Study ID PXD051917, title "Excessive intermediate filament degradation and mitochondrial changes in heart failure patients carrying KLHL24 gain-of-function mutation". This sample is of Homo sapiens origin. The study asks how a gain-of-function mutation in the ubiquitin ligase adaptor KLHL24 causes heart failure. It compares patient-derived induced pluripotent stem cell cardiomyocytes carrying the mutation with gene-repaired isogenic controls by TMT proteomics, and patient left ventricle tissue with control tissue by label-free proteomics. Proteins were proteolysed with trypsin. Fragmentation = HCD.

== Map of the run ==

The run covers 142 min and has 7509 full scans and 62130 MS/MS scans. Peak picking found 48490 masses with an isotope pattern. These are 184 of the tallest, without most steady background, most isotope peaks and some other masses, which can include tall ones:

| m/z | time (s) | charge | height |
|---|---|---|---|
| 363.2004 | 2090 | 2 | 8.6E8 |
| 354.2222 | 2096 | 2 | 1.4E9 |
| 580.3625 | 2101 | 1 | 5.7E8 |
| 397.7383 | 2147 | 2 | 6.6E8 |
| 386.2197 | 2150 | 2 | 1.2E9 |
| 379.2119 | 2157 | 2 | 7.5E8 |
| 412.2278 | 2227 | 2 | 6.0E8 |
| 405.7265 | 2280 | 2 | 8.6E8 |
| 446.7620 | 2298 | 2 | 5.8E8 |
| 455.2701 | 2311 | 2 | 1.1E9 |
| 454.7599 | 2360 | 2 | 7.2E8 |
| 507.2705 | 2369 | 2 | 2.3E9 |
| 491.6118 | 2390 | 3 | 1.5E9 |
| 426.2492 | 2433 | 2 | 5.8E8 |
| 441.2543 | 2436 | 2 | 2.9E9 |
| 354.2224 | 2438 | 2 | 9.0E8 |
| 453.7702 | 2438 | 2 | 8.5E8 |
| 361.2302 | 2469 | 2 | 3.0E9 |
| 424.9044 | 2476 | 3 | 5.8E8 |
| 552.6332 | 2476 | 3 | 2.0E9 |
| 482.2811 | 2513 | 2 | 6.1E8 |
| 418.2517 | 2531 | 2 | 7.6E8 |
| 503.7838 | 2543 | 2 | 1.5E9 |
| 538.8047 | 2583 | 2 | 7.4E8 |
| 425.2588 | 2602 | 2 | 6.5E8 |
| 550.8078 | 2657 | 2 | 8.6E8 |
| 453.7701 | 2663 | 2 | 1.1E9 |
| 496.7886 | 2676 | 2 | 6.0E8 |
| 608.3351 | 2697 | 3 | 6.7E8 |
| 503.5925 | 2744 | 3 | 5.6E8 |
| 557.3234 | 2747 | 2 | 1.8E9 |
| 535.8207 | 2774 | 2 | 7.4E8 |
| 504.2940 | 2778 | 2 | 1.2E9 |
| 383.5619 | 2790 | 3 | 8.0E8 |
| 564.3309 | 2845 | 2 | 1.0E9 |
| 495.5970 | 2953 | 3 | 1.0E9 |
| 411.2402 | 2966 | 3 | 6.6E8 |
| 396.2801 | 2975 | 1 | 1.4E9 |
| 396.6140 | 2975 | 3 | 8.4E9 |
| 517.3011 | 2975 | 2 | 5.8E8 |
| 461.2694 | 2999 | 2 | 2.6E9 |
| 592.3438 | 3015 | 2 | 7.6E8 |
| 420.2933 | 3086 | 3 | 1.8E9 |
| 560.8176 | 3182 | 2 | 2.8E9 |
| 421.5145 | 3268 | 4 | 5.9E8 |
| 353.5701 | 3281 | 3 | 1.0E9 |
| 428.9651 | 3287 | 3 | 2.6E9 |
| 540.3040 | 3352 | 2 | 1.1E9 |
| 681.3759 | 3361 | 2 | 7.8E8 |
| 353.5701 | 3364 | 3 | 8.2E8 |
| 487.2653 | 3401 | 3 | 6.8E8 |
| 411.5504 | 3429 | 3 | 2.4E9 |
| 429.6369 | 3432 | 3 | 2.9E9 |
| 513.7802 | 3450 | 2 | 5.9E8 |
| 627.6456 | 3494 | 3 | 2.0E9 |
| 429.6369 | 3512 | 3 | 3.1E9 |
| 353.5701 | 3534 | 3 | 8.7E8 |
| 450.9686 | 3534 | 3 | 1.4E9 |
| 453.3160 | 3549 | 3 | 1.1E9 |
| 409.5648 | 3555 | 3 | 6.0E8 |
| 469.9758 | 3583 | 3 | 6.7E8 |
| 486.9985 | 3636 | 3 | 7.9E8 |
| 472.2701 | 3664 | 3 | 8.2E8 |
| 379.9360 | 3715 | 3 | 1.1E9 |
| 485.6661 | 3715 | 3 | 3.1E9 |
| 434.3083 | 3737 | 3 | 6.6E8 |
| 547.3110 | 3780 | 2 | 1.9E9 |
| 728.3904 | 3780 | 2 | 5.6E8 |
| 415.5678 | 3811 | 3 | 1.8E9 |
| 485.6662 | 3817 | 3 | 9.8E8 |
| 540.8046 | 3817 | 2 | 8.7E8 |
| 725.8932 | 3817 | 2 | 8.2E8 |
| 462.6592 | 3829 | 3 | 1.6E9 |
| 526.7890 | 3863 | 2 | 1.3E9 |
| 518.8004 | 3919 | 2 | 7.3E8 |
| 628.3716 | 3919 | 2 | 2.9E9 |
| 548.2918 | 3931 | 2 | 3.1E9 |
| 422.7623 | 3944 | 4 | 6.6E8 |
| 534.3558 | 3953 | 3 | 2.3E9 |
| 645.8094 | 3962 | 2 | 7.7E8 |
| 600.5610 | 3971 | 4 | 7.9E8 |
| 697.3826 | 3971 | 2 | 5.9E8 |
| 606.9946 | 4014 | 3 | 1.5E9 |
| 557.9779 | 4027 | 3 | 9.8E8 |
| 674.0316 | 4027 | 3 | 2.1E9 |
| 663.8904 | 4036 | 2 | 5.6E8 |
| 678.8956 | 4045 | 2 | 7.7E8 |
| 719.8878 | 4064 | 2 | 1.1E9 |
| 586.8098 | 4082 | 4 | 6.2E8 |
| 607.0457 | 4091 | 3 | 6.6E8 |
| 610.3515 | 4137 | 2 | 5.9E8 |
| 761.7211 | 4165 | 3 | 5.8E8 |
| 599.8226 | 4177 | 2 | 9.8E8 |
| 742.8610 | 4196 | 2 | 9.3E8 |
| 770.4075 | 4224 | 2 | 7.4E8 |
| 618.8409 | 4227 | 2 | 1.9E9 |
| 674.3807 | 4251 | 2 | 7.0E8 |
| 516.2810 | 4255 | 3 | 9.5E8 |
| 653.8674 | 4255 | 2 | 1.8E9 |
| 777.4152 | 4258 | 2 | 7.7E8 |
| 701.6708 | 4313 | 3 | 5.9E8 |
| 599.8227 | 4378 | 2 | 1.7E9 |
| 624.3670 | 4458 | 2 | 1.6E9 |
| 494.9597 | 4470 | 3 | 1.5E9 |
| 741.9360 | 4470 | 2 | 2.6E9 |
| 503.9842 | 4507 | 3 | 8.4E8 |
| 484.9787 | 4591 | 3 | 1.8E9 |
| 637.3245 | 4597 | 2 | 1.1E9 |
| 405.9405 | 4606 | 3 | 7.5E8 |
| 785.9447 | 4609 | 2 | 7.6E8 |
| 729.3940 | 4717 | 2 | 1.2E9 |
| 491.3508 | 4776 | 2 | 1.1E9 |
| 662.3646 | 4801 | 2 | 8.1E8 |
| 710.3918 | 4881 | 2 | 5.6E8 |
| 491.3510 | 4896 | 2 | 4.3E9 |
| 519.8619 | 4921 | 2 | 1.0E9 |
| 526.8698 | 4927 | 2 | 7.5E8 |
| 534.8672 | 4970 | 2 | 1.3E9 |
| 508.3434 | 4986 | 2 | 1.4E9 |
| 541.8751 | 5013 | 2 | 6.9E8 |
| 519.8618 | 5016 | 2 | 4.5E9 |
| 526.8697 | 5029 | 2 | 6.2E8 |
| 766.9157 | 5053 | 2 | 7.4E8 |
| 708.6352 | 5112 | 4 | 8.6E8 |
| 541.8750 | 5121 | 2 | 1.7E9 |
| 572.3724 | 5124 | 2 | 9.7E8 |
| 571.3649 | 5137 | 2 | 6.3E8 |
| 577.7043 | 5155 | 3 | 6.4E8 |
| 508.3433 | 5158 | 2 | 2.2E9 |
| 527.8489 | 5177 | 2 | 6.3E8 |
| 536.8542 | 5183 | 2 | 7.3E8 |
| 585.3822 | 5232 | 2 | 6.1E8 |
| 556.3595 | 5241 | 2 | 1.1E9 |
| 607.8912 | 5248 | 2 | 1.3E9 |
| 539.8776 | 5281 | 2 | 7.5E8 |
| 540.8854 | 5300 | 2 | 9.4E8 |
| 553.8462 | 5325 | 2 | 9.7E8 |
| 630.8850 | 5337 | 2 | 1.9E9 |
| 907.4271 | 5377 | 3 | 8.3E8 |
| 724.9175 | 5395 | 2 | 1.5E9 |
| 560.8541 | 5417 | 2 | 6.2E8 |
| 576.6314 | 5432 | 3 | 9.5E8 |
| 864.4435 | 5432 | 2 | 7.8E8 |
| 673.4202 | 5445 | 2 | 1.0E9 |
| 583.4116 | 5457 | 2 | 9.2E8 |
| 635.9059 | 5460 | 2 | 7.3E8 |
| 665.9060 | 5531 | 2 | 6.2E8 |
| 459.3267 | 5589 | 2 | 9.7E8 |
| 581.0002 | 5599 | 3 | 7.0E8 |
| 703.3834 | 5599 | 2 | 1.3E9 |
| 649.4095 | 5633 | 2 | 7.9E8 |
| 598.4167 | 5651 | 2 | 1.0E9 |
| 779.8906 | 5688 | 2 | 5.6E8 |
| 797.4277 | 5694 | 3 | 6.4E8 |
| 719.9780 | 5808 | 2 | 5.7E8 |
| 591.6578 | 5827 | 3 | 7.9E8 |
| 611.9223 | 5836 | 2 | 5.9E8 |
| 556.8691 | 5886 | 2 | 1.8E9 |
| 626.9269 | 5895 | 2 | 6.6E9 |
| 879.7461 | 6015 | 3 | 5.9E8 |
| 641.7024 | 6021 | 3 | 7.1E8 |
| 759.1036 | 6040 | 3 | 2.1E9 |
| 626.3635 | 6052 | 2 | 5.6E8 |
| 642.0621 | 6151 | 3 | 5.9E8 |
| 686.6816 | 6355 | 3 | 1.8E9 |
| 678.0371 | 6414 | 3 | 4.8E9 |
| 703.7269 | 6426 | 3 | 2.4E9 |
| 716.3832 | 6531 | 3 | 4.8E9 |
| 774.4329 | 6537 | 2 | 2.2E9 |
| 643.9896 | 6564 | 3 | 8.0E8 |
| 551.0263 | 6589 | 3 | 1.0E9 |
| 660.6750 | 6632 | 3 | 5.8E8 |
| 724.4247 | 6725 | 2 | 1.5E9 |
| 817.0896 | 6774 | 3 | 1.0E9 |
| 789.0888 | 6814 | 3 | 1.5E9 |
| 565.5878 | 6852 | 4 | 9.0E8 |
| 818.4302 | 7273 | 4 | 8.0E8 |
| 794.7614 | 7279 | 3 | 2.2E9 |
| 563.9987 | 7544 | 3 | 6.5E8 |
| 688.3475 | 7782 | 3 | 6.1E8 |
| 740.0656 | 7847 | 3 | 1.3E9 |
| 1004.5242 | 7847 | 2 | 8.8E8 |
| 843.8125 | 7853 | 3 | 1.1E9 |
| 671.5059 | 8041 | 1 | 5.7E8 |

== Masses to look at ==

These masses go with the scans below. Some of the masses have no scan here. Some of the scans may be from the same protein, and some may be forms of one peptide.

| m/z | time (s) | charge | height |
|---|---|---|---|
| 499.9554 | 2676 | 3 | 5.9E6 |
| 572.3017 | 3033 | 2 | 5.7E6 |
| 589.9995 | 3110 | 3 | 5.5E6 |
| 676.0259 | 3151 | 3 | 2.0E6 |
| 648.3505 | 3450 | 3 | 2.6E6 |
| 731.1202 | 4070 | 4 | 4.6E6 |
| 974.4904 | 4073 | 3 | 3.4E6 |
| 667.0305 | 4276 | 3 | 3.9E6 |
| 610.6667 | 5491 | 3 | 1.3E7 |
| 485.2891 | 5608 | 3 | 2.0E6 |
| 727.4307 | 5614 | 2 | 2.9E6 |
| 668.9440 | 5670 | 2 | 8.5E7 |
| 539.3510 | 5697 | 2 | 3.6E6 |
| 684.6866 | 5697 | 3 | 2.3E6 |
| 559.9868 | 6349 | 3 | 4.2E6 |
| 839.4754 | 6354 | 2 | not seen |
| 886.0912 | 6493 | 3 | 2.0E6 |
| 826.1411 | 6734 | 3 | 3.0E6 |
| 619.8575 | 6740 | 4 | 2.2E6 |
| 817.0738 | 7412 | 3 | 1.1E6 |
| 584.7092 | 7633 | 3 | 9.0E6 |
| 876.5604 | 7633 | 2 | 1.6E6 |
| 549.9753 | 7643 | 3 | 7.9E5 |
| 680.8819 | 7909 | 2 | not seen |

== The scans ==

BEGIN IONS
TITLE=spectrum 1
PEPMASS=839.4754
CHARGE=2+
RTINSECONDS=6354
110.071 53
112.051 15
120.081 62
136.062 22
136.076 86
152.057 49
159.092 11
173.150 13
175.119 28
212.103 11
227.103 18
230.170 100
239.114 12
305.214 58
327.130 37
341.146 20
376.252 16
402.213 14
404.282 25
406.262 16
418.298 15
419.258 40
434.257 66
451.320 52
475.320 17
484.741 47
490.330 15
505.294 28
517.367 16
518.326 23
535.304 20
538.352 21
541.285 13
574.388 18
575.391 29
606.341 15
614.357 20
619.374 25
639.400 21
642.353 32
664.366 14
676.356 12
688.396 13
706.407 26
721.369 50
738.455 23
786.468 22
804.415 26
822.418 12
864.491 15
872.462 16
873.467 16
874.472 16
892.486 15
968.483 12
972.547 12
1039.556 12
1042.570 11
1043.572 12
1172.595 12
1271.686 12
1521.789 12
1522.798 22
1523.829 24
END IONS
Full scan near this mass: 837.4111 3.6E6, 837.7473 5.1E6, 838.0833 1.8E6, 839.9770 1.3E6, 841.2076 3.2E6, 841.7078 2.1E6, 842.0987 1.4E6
Annotated peaks: 120.081 imm(F), 159.092 imm(W), 305.214 whole tag, 419.258 b1, 451.320 y1, 490.330 a2, 518.326 b2, 538.352 y2, 619.374 b3, 639.400 y3, 688.396 b4-18, 706.407 b4, 786.468 y4, 864.491 a5, 874.472 b5-18, 892.486 b5, 972.547 y5, 1039.556 b6
Peptide matches:
1. (tmtpro)-NVTSWFTSK(tmtpro) [firm, 99%]
From: Phosphatidylinositol 3,4,5-trisphosphate 5-phosphatase 2 (INPPL1, O15357)

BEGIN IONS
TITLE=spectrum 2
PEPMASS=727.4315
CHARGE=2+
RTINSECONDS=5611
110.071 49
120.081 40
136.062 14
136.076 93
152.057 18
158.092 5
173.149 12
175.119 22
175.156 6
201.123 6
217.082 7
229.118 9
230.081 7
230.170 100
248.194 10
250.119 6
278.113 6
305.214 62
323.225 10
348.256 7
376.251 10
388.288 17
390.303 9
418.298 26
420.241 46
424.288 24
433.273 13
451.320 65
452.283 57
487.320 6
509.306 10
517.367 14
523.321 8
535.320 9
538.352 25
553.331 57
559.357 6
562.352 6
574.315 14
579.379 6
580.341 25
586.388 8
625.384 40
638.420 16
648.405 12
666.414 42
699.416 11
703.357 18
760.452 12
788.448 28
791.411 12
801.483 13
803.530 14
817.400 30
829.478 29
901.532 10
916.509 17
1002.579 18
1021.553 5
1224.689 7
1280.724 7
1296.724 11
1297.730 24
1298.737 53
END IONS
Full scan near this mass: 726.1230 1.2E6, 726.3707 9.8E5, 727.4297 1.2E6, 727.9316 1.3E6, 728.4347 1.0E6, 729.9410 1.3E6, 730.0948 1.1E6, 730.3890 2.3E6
Annotated peaks: 120.081 imm(F), 136.076 imm(Y), 305.214 whole tag, 424.288 a1, 451.320 y1, 452.283 b1, 535.320 b2-18, 538.352 y2, 553.331 b2, 625.384 y3, 638.420 a3, 648.405 b3-18, 666.414 b3, 788.448 y4, 801.483 a4, 829.478 b4, 901.532 y5, 916.509 b5, 1002.579 y6
Peptide matches:
1. (tmtpro)-FTLYSSK(tmtpro) [firm, 99%]
From: Cyclin-dependent kinase 14 (CDK14, O94921)

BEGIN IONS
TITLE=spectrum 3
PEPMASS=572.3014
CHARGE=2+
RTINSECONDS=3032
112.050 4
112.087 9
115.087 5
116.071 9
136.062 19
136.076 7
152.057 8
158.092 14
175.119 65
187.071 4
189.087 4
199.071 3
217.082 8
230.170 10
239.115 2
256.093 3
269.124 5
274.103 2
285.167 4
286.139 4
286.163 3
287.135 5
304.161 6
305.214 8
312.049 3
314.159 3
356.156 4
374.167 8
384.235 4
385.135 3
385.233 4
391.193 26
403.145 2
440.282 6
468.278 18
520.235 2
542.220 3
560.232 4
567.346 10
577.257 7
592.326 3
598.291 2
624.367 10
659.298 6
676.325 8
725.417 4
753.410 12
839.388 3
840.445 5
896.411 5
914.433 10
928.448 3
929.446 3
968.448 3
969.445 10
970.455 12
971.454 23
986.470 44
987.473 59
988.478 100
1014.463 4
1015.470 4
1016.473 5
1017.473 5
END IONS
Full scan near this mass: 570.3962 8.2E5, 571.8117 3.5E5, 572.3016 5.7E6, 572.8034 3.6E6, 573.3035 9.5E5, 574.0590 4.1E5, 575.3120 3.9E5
Annotated peaks: 112.087 imm(R-17), 136.076 imm(Y), 158.092 y1-17, 175.119 y1, 256.093 int(GES-18), 274.103 int(GES), 286.139 int(VGE), 287.135 y2-17, 304.161 y2, 305.214 whole tag, 374.167 y3-17, 391.193 y3, 403.145 int(GESE), 440.282 a1, 468.278 b1, 520.235 y4, 560.232 y5-17, 567.346 b2, 577.257 y5, 624.367 b3, 659.298 y6-17, 676.325 y6, 725.417 a4, 753.410 b4, 840.445 b5
Peptide matches:
1. (tmtpro)-YVGESER [firm, 99%]
From: ATPase family gene 2 protein homolog A (AFG2A, Q8NB90) (or a close relative)

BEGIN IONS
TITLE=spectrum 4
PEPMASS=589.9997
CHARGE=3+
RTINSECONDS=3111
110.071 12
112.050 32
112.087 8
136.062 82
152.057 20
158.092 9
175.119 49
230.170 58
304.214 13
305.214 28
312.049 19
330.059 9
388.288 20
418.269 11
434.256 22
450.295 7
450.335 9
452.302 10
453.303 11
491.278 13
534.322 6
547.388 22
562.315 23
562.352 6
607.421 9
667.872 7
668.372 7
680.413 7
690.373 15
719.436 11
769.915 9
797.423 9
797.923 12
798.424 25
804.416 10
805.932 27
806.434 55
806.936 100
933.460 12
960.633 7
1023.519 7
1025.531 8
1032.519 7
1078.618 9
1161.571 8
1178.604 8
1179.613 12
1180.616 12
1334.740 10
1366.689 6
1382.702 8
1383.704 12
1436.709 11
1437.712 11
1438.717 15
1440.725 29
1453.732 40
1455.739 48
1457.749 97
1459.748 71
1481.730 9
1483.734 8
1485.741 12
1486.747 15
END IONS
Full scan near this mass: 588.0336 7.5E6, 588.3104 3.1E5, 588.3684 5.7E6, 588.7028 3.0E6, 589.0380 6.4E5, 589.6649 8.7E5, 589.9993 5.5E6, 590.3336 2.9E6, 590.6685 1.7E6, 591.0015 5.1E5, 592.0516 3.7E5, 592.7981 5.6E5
Annotated peaks: 112.087 imm(R-17), 158.092 y1-17, 175.119 y1, 304.214 y2^2+, 305.214 whole tag, 418.269 y4^2+, 434.256 b1, 491.278 b2, 534.322 a3, 562.315 b3, 607.421 y2, 667.872 y9^2+, 668.372 y9^2+ 13C, 690.373 b4, 719.436 y3-17, 804.416 b5, 933.460 b6, 1032.519 b7, 1078.618 y6, 1161.571 b8, 1334.740 y9
Peptide matches:
1. (tmtpro)-EGAQNEVEK(tmtpro)R [firm, 99%]
From: ATPase family gene 2 protein homolog A (AFG2A, Q8NB90)

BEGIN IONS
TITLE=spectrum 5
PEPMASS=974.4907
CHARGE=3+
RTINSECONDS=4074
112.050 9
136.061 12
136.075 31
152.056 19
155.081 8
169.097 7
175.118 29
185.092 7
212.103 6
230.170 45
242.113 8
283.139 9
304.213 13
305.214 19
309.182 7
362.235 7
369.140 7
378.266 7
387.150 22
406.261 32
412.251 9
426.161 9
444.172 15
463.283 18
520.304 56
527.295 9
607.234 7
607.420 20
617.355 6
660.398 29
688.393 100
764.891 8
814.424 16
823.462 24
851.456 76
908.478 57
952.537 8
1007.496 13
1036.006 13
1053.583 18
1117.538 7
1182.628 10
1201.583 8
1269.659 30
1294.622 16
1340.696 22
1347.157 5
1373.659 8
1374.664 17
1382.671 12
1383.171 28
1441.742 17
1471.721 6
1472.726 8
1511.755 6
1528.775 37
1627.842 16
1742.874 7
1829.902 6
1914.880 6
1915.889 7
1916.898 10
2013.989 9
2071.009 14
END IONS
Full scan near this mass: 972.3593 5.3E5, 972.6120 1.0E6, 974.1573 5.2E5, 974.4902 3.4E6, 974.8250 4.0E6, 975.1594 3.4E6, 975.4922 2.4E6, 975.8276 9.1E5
Annotated peaks: 136.075 imm(Y), 155.081 int(GP), 169.097 int(PA), 175.118 y1, 185.092 int(PS), 212.103 int(GGP), 242.113 int(GPS), 283.139 int(GGPA), 304.213 y2^2+, 305.214 whole tag, 378.266 a1, 387.150 int(PSSD), 406.261 b1, 412.251 y4^2+, 463.283 b2, 520.304 b3, 527.295 y6^2+, 607.420 y2, 617.355 b4, 660.398 a5, 688.393 b5, 764.891 y11^2+, 814.424 y12^2+, 823.462 a6, 851.456 b6, 908.478 b7, 952.537 y5, 1007.496 y16^2+, 1036.006 y17^2+, 1053.583 y6, 1117.538 y18^2+, 1182.628 y7, 1201.583 y20^2+, 1269.659 y8, 1294.622 b11, 1340.696 y9, 1441.742 y10, 1511.755 y11-17, 1528.775 y11, 1627.842 y12, 1742.874 y13, 1829.902 y14, 2013.989 y16, 2071.009 y17
Peptide matches:
1. (tmtpro)-TGGPAYGPSSDVSTASETESEK(tmtpro)R [firm, 99%]
From: RNA-binding protein FXR2 (FXR2, P51116)

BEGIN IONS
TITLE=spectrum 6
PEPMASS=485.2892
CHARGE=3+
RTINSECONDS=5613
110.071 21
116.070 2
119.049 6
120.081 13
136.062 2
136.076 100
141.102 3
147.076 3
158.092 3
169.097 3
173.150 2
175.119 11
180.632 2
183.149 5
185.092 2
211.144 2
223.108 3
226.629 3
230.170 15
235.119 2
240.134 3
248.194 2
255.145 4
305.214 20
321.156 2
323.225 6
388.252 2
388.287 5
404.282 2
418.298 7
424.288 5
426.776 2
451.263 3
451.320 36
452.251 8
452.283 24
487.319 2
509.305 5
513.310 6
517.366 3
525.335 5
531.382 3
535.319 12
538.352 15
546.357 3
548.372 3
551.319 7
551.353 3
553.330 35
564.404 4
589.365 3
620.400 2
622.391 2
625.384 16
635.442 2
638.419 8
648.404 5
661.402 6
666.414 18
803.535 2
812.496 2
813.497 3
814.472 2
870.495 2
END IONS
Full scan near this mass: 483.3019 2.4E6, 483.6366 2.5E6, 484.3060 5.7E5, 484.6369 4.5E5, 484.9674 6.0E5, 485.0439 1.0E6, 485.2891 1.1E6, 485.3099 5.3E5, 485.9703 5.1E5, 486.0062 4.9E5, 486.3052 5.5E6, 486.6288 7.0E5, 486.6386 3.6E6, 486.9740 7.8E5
Same neutral mass as scan 2, at another charge and at about the same time. The peaks in common include scan 2's b1, b2, b3, y1, y2 and y3.
Annotated peaks: 120.081 imm(F), 136.076 imm(Y), 305.214 whole tag, 424.288 a1, 451.320 y1, 452.283 b1, 525.335 a2, 535.319 b2-18, 538.352 y2, 553.330 b2, 625.384 y3, 638.419 a3, 648.404 b3-18, 666.414 b3
Peptide matches:
1. (tmtpro)-FTLYSSK(tmtpro) [firm, 99%]
From: Cyclin-dependent kinase 14 (CDK14, O94921)

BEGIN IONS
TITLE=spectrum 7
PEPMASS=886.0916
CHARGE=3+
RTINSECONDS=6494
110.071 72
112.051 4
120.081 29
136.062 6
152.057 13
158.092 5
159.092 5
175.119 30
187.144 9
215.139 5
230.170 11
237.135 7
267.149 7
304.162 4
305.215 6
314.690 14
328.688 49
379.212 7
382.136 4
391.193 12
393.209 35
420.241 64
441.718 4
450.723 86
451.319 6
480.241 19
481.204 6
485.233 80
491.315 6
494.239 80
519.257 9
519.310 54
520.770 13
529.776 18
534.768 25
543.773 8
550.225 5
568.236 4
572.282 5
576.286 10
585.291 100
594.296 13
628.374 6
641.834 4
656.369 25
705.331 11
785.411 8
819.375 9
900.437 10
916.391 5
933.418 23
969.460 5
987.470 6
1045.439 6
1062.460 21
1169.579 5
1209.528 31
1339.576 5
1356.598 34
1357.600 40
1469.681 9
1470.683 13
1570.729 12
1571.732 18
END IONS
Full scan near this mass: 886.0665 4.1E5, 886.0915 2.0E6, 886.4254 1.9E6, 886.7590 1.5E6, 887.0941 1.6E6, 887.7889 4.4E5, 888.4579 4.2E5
Annotated peaks: 110.071 imm(H), 120.081 imm(F), 158.092 y1-17, 159.092 imm(W), 175.119 y1, 187.144 int(TI-28), 215.139 int(TI), 237.135 int(VH), 304.162 y2, 305.215 whole tag, 328.688 b3^2+, 382.136 int(HED), 391.193 y3, 393.209 b4^2+, 420.241 b1, 441.718 b5-18^2+, 450.723 b5^2+, 481.204 int(VHED), 485.233 b6-18^2+, 491.315 a2, 494.239 b6^2+, 519.257 y4, 519.310 b2, 534.768 b7-18^2+, 543.773 b7^2+, 585.291 b8-18^2+, 594.296 b8^2+, 628.374 a3, 641.834 b9-18^2+, 656.369 b3, 705.331 y5, 785.411 b4, 819.375 y6, 900.437 b5, 916.391 y7-17, 933.418 y7, 969.460 b6-18, 987.470 b6, 1045.439 y8-17, 1062.460 y8, 1169.579 b8-18, 1209.528 y9, 1339.576 y10-17, 1356.598 y10, 1357.600 y10 13C, 1469.681 y11, 1470.683 y11 13C, 1570.729 y12, 1571.732 y12 13C
Peptide matches:
1. (tmtpro)-DVHEDSVTIFFENNWQSER [firm, 99%]
From: RNA-binding protein FXR2 (FXR2, P51116)

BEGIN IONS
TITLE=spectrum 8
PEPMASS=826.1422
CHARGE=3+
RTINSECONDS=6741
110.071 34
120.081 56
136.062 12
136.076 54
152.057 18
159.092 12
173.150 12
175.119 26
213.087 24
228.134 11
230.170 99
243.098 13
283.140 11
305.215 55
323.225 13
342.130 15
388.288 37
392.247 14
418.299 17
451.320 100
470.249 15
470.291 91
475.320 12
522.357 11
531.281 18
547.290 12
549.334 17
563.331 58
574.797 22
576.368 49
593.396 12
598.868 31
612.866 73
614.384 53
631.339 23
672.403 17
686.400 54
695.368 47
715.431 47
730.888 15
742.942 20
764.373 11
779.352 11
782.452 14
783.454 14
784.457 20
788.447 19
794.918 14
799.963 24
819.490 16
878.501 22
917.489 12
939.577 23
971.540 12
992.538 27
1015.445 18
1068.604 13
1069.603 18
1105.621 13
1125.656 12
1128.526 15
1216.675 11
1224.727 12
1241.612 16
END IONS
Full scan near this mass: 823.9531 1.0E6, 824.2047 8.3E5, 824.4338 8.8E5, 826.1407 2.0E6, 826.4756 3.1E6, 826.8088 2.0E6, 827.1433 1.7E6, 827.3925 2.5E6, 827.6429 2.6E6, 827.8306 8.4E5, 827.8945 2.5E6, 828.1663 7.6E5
Annotated peaks: 120.081 imm(F), 136.076 imm(Y), 159.092 imm(W), 228.134 int(LN), 305.215 whole tag, 392.247 b1, 451.320 y1, 470.291 b3^2+, 563.331 b4^2+, 612.866 b5^2+, 614.384 y2, 686.400 b6^2+, 715.431 y3, 742.942 b7^2+, 799.963 b8^2+, 878.501 y4, 939.577 b3, 992.538 y5, 1105.621 y6, 1125.656 b4, 1224.727 b5
Peptide matches:
1. (tmtpro)-SK(tmtpro)DWVFLNYTYK(tmtpro) [firm, 99%]
From: Serine/threonine-protein kinase 38-like (STK38L, Q9Y2H1)

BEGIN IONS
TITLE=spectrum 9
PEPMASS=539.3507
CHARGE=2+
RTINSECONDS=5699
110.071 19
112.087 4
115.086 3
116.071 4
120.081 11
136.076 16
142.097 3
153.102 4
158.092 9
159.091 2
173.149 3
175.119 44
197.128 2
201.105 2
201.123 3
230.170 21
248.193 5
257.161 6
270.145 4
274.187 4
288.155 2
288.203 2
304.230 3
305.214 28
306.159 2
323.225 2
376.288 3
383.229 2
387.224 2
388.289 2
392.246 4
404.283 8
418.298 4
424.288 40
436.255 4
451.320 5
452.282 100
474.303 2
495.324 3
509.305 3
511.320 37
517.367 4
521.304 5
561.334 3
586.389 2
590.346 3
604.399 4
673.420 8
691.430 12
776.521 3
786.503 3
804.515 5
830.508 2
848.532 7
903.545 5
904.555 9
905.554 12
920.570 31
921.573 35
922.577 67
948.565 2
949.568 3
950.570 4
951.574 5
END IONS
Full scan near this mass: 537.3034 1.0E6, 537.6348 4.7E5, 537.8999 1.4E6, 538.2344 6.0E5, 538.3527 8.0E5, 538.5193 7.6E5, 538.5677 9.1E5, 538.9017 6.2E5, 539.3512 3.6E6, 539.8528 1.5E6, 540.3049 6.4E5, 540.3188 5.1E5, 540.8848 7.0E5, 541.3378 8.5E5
Annotated peaks: 112.087 imm(R-17), 158.092 y1-17, 175.119 y1, 257.161 y2-17, 274.187 y2, 305.214 whole tag, 376.288 a1, 404.283 b1, 474.303 y4, 517.367 b2, 561.334 y5, 586.389 b3-18, 604.399 b3, 673.420 b4-18, 691.430 b4, 776.521 a5, 786.503 b5-18, 804.515 b5
Peptide matches:
1. (tmtpro)-VLSSLVR [firm, 99%]
From: Ribonuclease P/MRP protein subunit POP5 (POP5, Q969H6)

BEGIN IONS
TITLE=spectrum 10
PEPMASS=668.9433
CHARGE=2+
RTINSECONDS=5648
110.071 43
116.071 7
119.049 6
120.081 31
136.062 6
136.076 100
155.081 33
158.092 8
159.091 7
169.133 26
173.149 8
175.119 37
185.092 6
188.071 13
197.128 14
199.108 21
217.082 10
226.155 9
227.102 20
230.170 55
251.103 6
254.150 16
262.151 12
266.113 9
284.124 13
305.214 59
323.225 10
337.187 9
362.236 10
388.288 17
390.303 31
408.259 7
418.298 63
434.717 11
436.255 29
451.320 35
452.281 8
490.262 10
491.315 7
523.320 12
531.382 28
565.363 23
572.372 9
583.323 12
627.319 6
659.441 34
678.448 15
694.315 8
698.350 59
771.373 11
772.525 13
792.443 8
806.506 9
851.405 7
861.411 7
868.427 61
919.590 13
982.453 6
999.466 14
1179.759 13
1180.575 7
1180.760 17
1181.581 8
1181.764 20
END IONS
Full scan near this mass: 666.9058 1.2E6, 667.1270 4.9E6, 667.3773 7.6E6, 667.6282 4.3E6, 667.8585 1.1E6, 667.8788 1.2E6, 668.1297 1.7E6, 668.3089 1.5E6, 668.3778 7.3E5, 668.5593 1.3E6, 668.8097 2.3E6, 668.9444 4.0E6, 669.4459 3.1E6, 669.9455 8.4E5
Annotated peaks: 305.214 whole tag, 390.303 a1, 418.298 b1, 451.320 y1, 531.382 b2, 659.441 b4, 678.448 y3, 806.506 y5, 919.590 y6
Peptide matches:
1. (tmtpro)-LLGAVQK(tmtpro) [speculative, 30%]
From: Mitochondrial nucleoid-associated protein 1 (MTNAP1, Q9BSJ5), if the peptide is right
Another precursor seems to contribute: (tmtpro)-MFDYTDDPEGPVMPGSHSVER, 4+, precursor 668.31. Ions: 175.119 y1, 490.262 y4, 583.323 b2, 627.319 y5, 698.350 b3, 771.373 y7, 861.411 b4, 868.427 y8, 999.466 y9

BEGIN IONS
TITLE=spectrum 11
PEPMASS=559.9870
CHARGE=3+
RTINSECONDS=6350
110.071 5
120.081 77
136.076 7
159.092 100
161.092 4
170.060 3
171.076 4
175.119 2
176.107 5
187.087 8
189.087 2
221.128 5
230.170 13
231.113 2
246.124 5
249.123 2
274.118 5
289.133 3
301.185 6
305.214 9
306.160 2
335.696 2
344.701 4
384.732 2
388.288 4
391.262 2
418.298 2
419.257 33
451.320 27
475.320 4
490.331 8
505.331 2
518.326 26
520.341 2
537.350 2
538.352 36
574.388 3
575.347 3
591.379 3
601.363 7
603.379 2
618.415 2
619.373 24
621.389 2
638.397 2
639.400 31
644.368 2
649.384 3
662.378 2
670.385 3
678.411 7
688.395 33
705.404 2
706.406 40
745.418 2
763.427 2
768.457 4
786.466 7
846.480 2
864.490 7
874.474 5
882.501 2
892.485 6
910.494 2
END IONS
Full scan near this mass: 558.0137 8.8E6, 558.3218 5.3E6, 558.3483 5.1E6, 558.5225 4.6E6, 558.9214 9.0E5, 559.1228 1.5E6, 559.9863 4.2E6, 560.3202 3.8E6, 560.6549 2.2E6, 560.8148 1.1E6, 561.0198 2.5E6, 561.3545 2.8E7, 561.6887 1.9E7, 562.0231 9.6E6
The same neutral mass as scan 1, in a different charge state and at about the same time. The peaks in common include that scan's b2, b3, b4, b5, y1, y2, y3 and y4.
Annotated peaks: 120.081 imm(F), 159.092 imm(W), 161.092 int(TS-28), 171.076 int(TS-18), 189.087 int(TS), 221.128 int(FT-28), 231.113 int(FT-18), 246.124 int(SW-28), 249.123 int(FT), 274.118 int(SW), 305.214 whole tag, 384.732 y4-18^2+, 391.262 a1, 419.257 b1, 451.320 y1, 490.331 a2, 518.326 b2, 520.341 y2-18, 538.352 y2, 591.379 a3, 601.363 b3-18, 619.373 b3, 621.389 y3-18, 639.400 y3, 678.411 a4, 688.395 b4-18, 706.406 b4, 768.457 y4-18, 786.466 y4, 864.490 a5, 874.474 b5-18, 892.485 b5
Peptide matches:
1. (tmtpro)-NVTSWFTSK(tmtpro) [firm, 99%]
From: Phosphatidylinositol 3,4,5-trisphosphate 5-phosphatase 2 (INPPL1, O15357)

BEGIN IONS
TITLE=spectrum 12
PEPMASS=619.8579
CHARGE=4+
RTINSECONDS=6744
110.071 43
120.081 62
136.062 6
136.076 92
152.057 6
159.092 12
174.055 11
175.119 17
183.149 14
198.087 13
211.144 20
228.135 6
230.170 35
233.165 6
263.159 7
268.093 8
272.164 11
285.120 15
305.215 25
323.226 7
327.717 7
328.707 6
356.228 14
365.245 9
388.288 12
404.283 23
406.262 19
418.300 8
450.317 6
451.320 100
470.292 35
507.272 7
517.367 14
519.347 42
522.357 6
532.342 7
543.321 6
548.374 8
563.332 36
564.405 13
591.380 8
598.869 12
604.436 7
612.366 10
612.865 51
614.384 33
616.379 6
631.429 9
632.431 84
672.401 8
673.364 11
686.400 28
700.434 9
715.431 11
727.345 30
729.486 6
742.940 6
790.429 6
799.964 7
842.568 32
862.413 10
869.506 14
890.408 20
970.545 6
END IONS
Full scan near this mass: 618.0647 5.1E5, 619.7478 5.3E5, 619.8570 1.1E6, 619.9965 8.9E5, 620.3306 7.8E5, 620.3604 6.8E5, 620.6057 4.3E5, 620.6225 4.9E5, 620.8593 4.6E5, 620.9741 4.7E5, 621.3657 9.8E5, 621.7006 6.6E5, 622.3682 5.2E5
Same neutral mass as scan 8, in a different charge state and at about the same time. Recurring here: that scan's b4^2+, b5^2+, b6^2+, b7^2+, b8^2+, y1, y2 and y3.
Annotated peaks: 120.081 imm(F), 136.076 imm(Y), 159.092 imm(W), 305.215 whole tag, 451.320 y1, 470.292 b3^2+, 563.332 b4^2+, 612.865 b5^2+, 614.384 y2, 686.400 b6^2+, 715.431 y3, 742.940 b7^2+, 799.964 b8^2+
Peptide matches:
1. (tmtpro)-SK(tmtpro)DWVFLNYTYK(tmtpro) [firm, 99%]
From: Serine/threonine-protein kinase 38-like (STK38L, Q9Y2H1)

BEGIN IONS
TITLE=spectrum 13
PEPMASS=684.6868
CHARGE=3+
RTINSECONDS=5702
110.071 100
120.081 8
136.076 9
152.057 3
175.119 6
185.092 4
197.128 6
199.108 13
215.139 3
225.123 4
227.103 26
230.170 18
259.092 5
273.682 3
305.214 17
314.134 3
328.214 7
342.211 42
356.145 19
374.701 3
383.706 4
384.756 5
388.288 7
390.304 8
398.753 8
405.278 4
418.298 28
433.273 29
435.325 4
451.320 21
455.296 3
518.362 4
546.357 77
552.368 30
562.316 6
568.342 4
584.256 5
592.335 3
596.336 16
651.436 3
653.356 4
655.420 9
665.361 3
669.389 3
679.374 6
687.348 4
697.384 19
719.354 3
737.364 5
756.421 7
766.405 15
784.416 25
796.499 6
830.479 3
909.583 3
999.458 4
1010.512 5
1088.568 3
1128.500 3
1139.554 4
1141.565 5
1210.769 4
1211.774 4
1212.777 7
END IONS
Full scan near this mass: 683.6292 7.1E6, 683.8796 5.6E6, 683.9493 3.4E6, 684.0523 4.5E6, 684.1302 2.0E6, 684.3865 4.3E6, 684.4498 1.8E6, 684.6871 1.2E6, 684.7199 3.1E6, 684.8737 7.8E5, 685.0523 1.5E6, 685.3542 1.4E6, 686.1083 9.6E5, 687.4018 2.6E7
Annotated peaks: 120.081 imm(F), 305.214 whole tag, 451.320 y1, 552.368 y2, 651.436 y3, 719.354 b4-18, 737.364 b4, 999.458 b6, 1128.500 b7
Peptide matches:
1. (tmtpro)-DDTTFDEIC(cam)VTK(tmtpro) [good, 90%]
From: Cyclin-dependent kinase 14 (CDK14, O94921)

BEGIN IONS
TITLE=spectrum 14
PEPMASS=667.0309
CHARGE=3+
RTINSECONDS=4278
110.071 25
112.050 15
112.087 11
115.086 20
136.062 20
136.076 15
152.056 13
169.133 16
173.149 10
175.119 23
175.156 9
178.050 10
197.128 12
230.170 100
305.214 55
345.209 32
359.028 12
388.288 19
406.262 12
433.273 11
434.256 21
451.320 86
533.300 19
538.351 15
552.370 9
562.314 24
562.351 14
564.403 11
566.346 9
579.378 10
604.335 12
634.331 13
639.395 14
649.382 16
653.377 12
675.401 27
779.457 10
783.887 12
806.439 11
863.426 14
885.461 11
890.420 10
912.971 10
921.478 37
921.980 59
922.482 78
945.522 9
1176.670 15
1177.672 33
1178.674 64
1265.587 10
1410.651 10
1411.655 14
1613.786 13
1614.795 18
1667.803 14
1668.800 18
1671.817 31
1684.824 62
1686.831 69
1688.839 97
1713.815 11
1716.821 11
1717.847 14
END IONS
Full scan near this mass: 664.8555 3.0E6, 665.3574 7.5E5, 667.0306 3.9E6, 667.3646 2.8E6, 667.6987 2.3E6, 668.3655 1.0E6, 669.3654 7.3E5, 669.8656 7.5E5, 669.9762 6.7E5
Annotated peaks: 112.087 imm(R-17), 305.214 whole tag, 406.262 a1, 434.256 b1, 451.320 y1, 562.314 b2, 562.351 y2-17, 579.378 y2, 675.401 b3, 779.457 y4, 806.439 b4, 945.522 b5-17
Peptide matches:
1. (tmtpro)-EQLMREEAEQK(tmtpro) [good, 90%]
From: Caprin-1 (CAPRIN1, Q14444)

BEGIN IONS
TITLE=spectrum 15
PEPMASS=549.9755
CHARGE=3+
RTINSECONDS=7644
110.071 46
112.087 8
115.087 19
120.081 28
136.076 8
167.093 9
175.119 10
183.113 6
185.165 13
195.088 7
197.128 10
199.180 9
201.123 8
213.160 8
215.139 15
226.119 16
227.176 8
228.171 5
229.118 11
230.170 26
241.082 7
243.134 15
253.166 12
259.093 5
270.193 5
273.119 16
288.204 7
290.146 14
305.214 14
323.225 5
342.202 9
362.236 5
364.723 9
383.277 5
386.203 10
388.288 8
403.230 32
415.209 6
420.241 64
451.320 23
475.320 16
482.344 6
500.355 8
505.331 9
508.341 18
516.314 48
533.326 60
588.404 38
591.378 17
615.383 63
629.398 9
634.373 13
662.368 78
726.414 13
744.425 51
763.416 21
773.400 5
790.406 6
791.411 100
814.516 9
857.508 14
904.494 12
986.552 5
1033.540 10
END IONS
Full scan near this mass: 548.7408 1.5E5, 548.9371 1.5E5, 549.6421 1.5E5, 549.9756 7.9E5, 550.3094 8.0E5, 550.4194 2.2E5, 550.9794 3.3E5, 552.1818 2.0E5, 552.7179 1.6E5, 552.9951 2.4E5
Annotated peaks: 112.087 imm(R-17), 185.165 int(VI-28), 199.180 int(IL-28), 201.123 int(EV-28), 213.160 int(VI), 215.139 int(LE-28), 227.176 int(IL), 229.118 int(EV), 241.082 int(EE-18), 243.134 int(LE), 259.093 int(EE), 270.193 int(LR), 273.119 y2-17, 290.146 y2, 305.214 whole tag, 342.202 int(LEV), 383.277 int(ILR), 386.203 y3-17, 403.230 y3, 420.241 b1, 482.344 int(VILR), 505.331 a2, 516.314 y4, 533.326 b2, 615.383 y5, 634.373 a3, 662.368 b3, 726.414 y6-18, 744.425 y6, 763.416 a4, 773.400 b4-18, 791.411 b4, 857.508 y7, 904.494 b5, 986.552 y8, 1033.540 b6
Peptide matches:
1. (tmtpro)-DLEELEVILRD [firm, 99%]
From: Regulator of microtubule dynamics protein 3 (RMDN3, Q96TC7)

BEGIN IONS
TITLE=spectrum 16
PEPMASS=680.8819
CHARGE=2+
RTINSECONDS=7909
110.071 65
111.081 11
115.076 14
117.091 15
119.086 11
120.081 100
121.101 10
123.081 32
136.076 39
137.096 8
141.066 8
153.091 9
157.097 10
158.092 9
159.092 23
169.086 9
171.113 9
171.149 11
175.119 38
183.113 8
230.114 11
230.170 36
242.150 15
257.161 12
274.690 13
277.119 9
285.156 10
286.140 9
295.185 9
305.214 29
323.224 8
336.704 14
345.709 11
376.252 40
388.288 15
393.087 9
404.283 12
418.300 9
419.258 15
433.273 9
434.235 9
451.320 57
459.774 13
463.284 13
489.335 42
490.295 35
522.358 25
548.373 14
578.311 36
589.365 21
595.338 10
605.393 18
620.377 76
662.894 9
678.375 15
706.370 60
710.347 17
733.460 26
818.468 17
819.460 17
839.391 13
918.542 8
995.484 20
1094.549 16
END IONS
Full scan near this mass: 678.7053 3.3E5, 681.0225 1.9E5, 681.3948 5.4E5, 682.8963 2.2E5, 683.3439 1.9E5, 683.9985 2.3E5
Annotated peaks: nothing assigned
Peptide matches: unidentified
A peptide near this m/z would explain some peaks: (tmtpro)-ASDQLQVGVEFEASTR, 3+, precursor 681.02. Ions: 175.119 y1, 434.235 y4, 463.284 b2, 578.311 b3, 706.370 b4, 710.347 y6, 839.391 y7, 995.484 y9, 1094.549 y10

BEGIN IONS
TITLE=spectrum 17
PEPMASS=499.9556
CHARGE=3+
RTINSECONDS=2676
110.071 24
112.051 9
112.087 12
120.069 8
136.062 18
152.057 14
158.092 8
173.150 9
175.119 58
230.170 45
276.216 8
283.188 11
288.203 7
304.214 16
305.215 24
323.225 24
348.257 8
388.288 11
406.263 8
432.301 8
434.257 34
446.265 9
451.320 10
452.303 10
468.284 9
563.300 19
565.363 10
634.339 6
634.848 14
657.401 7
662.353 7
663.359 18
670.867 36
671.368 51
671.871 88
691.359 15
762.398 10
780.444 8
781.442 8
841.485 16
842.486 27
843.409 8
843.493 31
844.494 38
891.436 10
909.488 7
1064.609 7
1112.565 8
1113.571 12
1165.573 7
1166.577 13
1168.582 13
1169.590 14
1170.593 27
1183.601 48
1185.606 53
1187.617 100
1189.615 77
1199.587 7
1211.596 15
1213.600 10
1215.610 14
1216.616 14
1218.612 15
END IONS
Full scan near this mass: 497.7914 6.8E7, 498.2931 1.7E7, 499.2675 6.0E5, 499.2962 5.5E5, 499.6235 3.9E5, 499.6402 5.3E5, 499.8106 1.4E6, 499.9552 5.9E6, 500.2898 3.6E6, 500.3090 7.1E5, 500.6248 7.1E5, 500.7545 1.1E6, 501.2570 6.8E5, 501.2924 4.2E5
Annotated peaks: 112.087 imm(R-17), 158.092 y1-17, 175.119 y1, 304.214 y2^2+, 305.215 whole tag, 406.263 a1, 434.257 b1, 468.284 y5^2+, 563.300 b2, 634.339 b3, 891.436 b5, 1064.609 y6
Peptide matches:
1. (tmtpro)-EEAEQK(tmtpro)R [tentative, 45%]
2. (tmtpro)-EEQEK(tmtpro)AR [speculative, 25%]
3. (tmtpro)-EEAEK(tmtpro)QR [speculative, 15%]
From: Caprin-1 (CAPRIN1, Q14444), if the peptide is right

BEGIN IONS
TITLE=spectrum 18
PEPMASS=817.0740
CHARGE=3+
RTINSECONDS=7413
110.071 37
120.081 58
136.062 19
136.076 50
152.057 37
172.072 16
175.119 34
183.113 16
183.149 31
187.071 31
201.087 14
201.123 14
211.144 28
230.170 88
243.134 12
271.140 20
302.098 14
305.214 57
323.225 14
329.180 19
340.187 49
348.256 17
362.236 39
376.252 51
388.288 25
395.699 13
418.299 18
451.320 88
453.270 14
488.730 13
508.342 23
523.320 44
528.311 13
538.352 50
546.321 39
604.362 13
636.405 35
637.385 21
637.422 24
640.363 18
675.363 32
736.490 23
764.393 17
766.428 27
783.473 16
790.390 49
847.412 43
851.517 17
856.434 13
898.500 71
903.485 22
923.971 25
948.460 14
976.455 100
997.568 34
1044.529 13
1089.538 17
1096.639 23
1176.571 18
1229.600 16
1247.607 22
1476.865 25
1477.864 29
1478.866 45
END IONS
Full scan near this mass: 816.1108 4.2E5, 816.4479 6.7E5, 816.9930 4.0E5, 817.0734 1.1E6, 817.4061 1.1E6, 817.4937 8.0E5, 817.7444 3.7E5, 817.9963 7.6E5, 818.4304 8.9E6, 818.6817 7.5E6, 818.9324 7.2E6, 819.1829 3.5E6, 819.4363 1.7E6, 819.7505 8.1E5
Annotated peaks: 271.140 int(VNG), 302.098 int(EN(deam)G), 305.214 whole tag, 340.187 int(PLE), 362.236 b1, 453.270 int(PLEL), 528.311 b3-18, 546.321 b3, 675.363 b4, 790.390 b5, 847.412 b6, 948.460 a7, 976.455 b7, 1089.538 b8, 1176.571 b9, 1229.600 b10-18, 1247.607 b10
Peptide matches:
1. (tmtpro)-GPSEN(deam)GELSAPLELGSMVNGVS [good, 90%]
From: RNA-binding protein FXR2 (FXR2, P51116)

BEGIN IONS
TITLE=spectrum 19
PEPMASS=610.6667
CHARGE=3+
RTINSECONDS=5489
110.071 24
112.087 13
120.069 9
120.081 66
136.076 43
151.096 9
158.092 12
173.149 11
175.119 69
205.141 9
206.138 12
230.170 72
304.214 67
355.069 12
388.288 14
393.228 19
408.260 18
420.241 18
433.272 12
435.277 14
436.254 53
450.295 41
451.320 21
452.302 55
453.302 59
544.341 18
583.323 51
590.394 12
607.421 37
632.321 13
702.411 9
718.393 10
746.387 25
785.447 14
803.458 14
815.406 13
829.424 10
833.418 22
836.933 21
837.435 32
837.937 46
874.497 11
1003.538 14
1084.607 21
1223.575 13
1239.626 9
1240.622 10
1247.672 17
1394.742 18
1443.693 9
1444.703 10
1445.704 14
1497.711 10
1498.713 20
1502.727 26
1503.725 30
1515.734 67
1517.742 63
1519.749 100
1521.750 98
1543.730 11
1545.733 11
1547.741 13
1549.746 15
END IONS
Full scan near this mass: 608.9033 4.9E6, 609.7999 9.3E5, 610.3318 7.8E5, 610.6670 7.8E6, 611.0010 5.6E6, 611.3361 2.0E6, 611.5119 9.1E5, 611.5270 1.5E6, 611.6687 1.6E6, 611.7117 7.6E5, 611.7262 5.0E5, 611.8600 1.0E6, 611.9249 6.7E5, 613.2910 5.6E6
Annotated peaks: 112.087 imm(R-17), 120.081 imm(F), 136.076 imm(Y), 158.092 y1-17, 175.119 y1, 304.214 y2^2+, 408.260 a1, 436.254 b1, 583.323 b2, 590.394 y2-17, 607.421 y2, 718.393 a3, 746.387 b3, 815.406 b4-18, 833.418 b4, 1084.607 y6, 1223.575 b7, 1247.672 y7, 1394.742 y8
Peptide matches:
1. (tmtpro)-MFYSFQDK(tmtpro)R [firm, 99%]
From: Serine/threonine-protein kinase 38-like (STK38L, Q9Y2H1)

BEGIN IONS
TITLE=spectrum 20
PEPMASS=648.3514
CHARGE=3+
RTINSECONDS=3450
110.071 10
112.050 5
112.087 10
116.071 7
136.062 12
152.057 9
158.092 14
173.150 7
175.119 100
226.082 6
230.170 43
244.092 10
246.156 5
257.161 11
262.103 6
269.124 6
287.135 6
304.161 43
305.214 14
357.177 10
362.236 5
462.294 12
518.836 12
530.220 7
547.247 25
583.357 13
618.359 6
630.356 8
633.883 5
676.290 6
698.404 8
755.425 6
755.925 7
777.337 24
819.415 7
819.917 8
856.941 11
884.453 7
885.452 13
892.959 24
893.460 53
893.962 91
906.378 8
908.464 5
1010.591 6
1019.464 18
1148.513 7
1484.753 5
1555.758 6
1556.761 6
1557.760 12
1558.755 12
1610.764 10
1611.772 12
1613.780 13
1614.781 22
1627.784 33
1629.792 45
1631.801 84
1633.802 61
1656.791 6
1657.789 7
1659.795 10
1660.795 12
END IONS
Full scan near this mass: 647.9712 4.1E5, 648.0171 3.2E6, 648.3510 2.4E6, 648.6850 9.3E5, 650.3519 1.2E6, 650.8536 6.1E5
Annotated peaks: 112.087 imm(R-17), 158.092 y1-17, 175.119 y1, 287.135 y2-17, 304.161 y2, 305.214 whole tag, 362.236 b1, 462.294 b3^2+, 518.836 b4^2+, 530.220 y4-17, 547.247 y4, 583.357 b5^2+, 633.883 b6^2+, 676.290 y5, 698.404 b7^2+, 755.425 b8^2+, 755.925 b8^2+ 13C, 777.337 y6, 906.378 y7, 1019.464 y8, 1148.513 y9
Peptide matches:
1. (tmtpro)-GK(tmtpro)ELETENEER via the M+1 peak [firm, 99%]
From: Mitochondrial nucleoid-associated protein 1 (MTNAP1, Q9BSJ5)

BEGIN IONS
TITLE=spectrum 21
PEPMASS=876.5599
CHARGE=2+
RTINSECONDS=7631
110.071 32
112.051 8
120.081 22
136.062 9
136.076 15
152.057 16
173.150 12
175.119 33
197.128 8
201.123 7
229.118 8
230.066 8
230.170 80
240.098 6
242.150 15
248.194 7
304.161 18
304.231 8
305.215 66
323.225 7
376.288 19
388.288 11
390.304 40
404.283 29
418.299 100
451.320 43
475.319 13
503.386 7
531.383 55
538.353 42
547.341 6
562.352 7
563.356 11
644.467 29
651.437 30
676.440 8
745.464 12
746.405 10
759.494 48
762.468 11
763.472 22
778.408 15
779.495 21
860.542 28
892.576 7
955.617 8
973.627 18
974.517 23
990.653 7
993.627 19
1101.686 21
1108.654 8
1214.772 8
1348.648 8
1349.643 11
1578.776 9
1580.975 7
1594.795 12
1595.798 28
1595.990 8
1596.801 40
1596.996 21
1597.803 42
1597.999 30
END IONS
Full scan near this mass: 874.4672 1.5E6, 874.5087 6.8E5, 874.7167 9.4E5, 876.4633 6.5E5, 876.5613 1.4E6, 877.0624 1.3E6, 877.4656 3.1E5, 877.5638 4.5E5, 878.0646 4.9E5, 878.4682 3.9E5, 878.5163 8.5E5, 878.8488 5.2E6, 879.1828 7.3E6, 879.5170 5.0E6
Annotated peaks: 201.123 int(LS), 229.118 int(LD), 242.150 int(LQ), 305.215 whole tag, 390.304 a1, 418.299 b1, 451.320 y1, 503.386 a2, 531.383 b2, 538.353 y2, 644.467 b3, 651.437 y3, 759.494 b4, 762.468 y4-17, 779.495 y4, 860.542 b5, 892.576 y5, 955.617 b6-18, 973.627 b6, 993.627 y6, 1101.686 b7, 1108.654 y7, 1214.772 b8
Peptide matches:
1. (tmtpro)-LLLDTLQLSK(tmtpro) [firm, 99%]
From: Phosphatidylinositol 3,4,5-trisphosphate 5-phosphatase 2 (INPPL1, O15357)
Another precursor seems to contribute: (tmtpro)-VAGMDVELTVEER, 2+, precursor 876.46. Ions: 175.119 y1, 304.161 y2, 475.319 b2, 746.405 y6, 778.408 b5, 974.517 y8, 1348.648 y12

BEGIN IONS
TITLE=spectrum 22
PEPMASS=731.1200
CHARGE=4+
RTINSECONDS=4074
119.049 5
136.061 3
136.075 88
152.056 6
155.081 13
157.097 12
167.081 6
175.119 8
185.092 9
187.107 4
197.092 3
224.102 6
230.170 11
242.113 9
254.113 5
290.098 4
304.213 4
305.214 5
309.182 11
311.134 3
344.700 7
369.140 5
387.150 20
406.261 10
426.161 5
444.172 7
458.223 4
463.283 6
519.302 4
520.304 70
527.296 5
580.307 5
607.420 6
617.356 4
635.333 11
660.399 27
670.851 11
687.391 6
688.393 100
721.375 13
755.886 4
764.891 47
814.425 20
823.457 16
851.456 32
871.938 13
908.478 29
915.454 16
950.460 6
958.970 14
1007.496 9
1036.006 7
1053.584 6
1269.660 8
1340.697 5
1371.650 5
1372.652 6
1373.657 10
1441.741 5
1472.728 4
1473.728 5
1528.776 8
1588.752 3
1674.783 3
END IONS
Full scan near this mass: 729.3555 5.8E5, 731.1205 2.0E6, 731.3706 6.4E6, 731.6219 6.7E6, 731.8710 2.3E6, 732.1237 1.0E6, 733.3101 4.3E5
Same neutral mass as scan 5, in a different charge state and at about the same time. Shared peaks include scan 5's y8, y9, y10, y11, y11^2+, y12^2+, y16^2+ and y17^2+.
Annotated peaks: 136.075 imm(Y), 155.081 int(GP), 157.097 int(PS-28), 167.081 int(PS-18), 175.119 y1, 185.092 int(PS), 187.107 int(VS), 224.102 int(GPS-18), 242.113 int(GPS), 290.098 int(SSD), 304.213 y2^2+, 305.214 whole tag, 387.150 int(PSSD), 406.261 b1, 463.283 b2, 520.304 b3, 527.296 y6^2+, 607.420 y2, 617.356 b4, 635.333 y8^2+, 660.399 a5, 670.851 y9^2+, 688.393 b5, 721.375 y10^2+, 755.886 y11-18^2+, 764.891 y11^2+, 814.425 y12^2+, 823.457 a6, 851.456 b6, 871.938 y13^2+, 908.478 b7, 915.454 y14^2+, 950.460 y15-17^2+, 958.970 y15^2+, 1007.496 y16^2+, 1036.006 y17^2+, 1053.584 y6, 1269.660 y8, 1340.697 y9, 1441.741 y10, 1528.776 y11
Peptide matches:
1. (tmtpro)-TGGPAYGPSSDVSTASETESEK(tmtpro)R [firm, 99%]
From: RNA-binding protein FXR2 (FXR2, P51116)

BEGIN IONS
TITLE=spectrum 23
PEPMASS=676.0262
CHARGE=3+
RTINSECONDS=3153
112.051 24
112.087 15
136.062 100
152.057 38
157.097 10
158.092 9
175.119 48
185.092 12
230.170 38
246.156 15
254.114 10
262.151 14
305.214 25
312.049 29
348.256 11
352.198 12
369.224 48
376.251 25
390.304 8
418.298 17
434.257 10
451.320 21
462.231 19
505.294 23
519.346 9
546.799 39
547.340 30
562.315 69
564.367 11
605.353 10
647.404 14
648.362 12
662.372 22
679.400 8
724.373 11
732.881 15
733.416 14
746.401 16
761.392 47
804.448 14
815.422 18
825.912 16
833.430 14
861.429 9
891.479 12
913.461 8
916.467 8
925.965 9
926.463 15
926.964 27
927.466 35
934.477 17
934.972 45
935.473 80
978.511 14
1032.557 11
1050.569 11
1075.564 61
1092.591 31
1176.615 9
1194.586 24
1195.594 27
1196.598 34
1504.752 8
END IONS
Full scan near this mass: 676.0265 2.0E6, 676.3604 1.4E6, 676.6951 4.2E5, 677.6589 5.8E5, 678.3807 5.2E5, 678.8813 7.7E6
Annotated peaks: 112.087 imm(R-17), 157.097 int(PS-28), 158.092 y1-17, 175.119 y1, 185.092 int(PS), 305.214 whole tag, 348.256 a1, 352.198 y3-17, 369.224 y3, 376.251 b1, 505.294 b2, 546.799 y11^2+, 562.315 b3, 605.353 y5-17, 662.372 y6-17, 679.400 y6, 724.373 y15-17^2+, 732.881 y15^2+, 733.416 y7-17, 746.401 b5, 761.392 y16^2+, 804.448 y8-17, 815.422 b6-18, 825.912 y17^2+, 833.430 b6, 891.479 y9-17, 916.467 b7-18, 934.477 b7, 978.511 y10-17, 1075.564 y11-17, 1092.591 y11, 1176.615 y12-17, 1504.752 y16-17
Peptide matches:
1. (tmtpro)-AEGPSSTPSSAAGPRPPR [firm, 99%]
From: Zinc finger protein 580 (ZNF580, Q9UK33)

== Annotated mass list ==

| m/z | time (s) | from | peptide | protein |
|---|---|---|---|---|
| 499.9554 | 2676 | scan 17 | (tmtpro)-EEAEQK(tmtpro)R (only a guess) | CAPRIN1, if the peptide is right |
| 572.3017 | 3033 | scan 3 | (tmtpro)-YVGESER | AFG2A (or a close relative) |
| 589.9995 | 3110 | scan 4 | (tmtpro)-EGAQNEVEK(tmtpro)R | AFG2A |
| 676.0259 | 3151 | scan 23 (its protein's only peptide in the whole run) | (tmtpro)-AEGPSSTPSSAAGPRPPR | ZNF580 (rests on one peptide) |
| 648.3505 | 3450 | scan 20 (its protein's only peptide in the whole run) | (tmtpro)-GK(tmtpro)ELETENEER via the M+1 peak | MTNAP1 (rests on one peptide) |
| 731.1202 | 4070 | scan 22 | (tmtpro)-TGGPAYGPSSDVSTASETESEK(tmtpro)R | FXR2 |
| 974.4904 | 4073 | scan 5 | (tmtpro)-TGGPAYGPSSDVSTASETESEK(tmtpro)R | FXR2 |
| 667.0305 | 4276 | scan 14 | (tmtpro)-EQLMREEAEQK(tmtpro) | CAPRIN1 |
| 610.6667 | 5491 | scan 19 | (tmtpro)-MFYSFQDK(tmtpro)R | STK38L |
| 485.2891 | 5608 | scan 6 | (tmtpro)-FTLYSSK(tmtpro) | CDK14 |
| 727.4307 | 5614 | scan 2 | (tmtpro)-FTLYSSK(tmtpro) | CDK14 |
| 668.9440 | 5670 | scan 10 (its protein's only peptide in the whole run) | (tmtpro)-LLGAVQK(tmtpro) (only a guess) | MTNAP1, if the peptide is right (rests on one peptide) |
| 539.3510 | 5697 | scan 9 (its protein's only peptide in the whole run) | (tmtpro)-VLSSLVR | POP5 (rests on one peptide) |
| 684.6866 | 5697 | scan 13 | (tmtpro)-DDTTFDEIC(cam)VTK(tmtpro) | CDK14 |
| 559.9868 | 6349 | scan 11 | (tmtpro)-NVTSWFTSK(tmtpro) | INPPL1 |
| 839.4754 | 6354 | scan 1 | (tmtpro)-NVTSWFTSK(tmtpro) | INPPL1 |
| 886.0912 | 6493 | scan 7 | (tmtpro)-DVHEDSVTIFFENNWQSER | FXR2 |
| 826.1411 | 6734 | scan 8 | (tmtpro)-SK(tmtpro)DWVFLNYTYK(tmtpro) | STK38L |
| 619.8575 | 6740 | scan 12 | (tmtpro)-SK(tmtpro)DWVFLNYTYK(tmtpro) | STK38L |
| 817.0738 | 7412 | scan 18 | (tmtpro)-GPSEN(deam)GELSAPLELGSMVNGVS | FXR2 |
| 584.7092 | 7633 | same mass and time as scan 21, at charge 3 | (tmtpro)-LLLDTLQLSK(tmtpro) | INPPL1 |
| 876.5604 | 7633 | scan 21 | (tmtpro)-LLLDTLQLSK(tmtpro) | INPPL1 |
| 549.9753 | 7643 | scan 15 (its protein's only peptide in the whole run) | (tmtpro)-DLEELEVILRD | RMDN3 (rests on one peptide) |
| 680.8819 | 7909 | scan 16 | no label | - |

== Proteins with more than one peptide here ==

- Scans 1, 11 and 21: 2 peptides of Phosphatidylinositol 3,4,5-trisphosphate 5-phosphatase 2 (INPPL1, O15357). These scans cover residues 441-449 and 1249-1258 of its 1258 residues.
- Scans 2, 6 and 13: 2 peptides of Cyclin-dependent kinase 14 (CDK14, O94921). These scans cover residues 35-46 and 371-377 of its 469 residues.
- Scans 3 and 4: 2 peptides of ATPase family gene 2 protein homolog A (AFG2A, Q8NB90). These scans cover residues 463-472 and 701-707 of its 893 residues. 1 of the peptides could also come from a close relative.
- Scans 5, 7, 18 and 22: 3 peptides of RNA-binding protein FXR2 (FXR2, P51116). These scans cover residues 32-50, 438-460 and 652-673 of its 673 residues.
- Scans 8, 12 and 19: 2 peptides of Serine/threonine-protein kinase 38-like (STK38L, Q9Y2H1). These scans cover residues 153-161 and 433-444 of its 464 residues.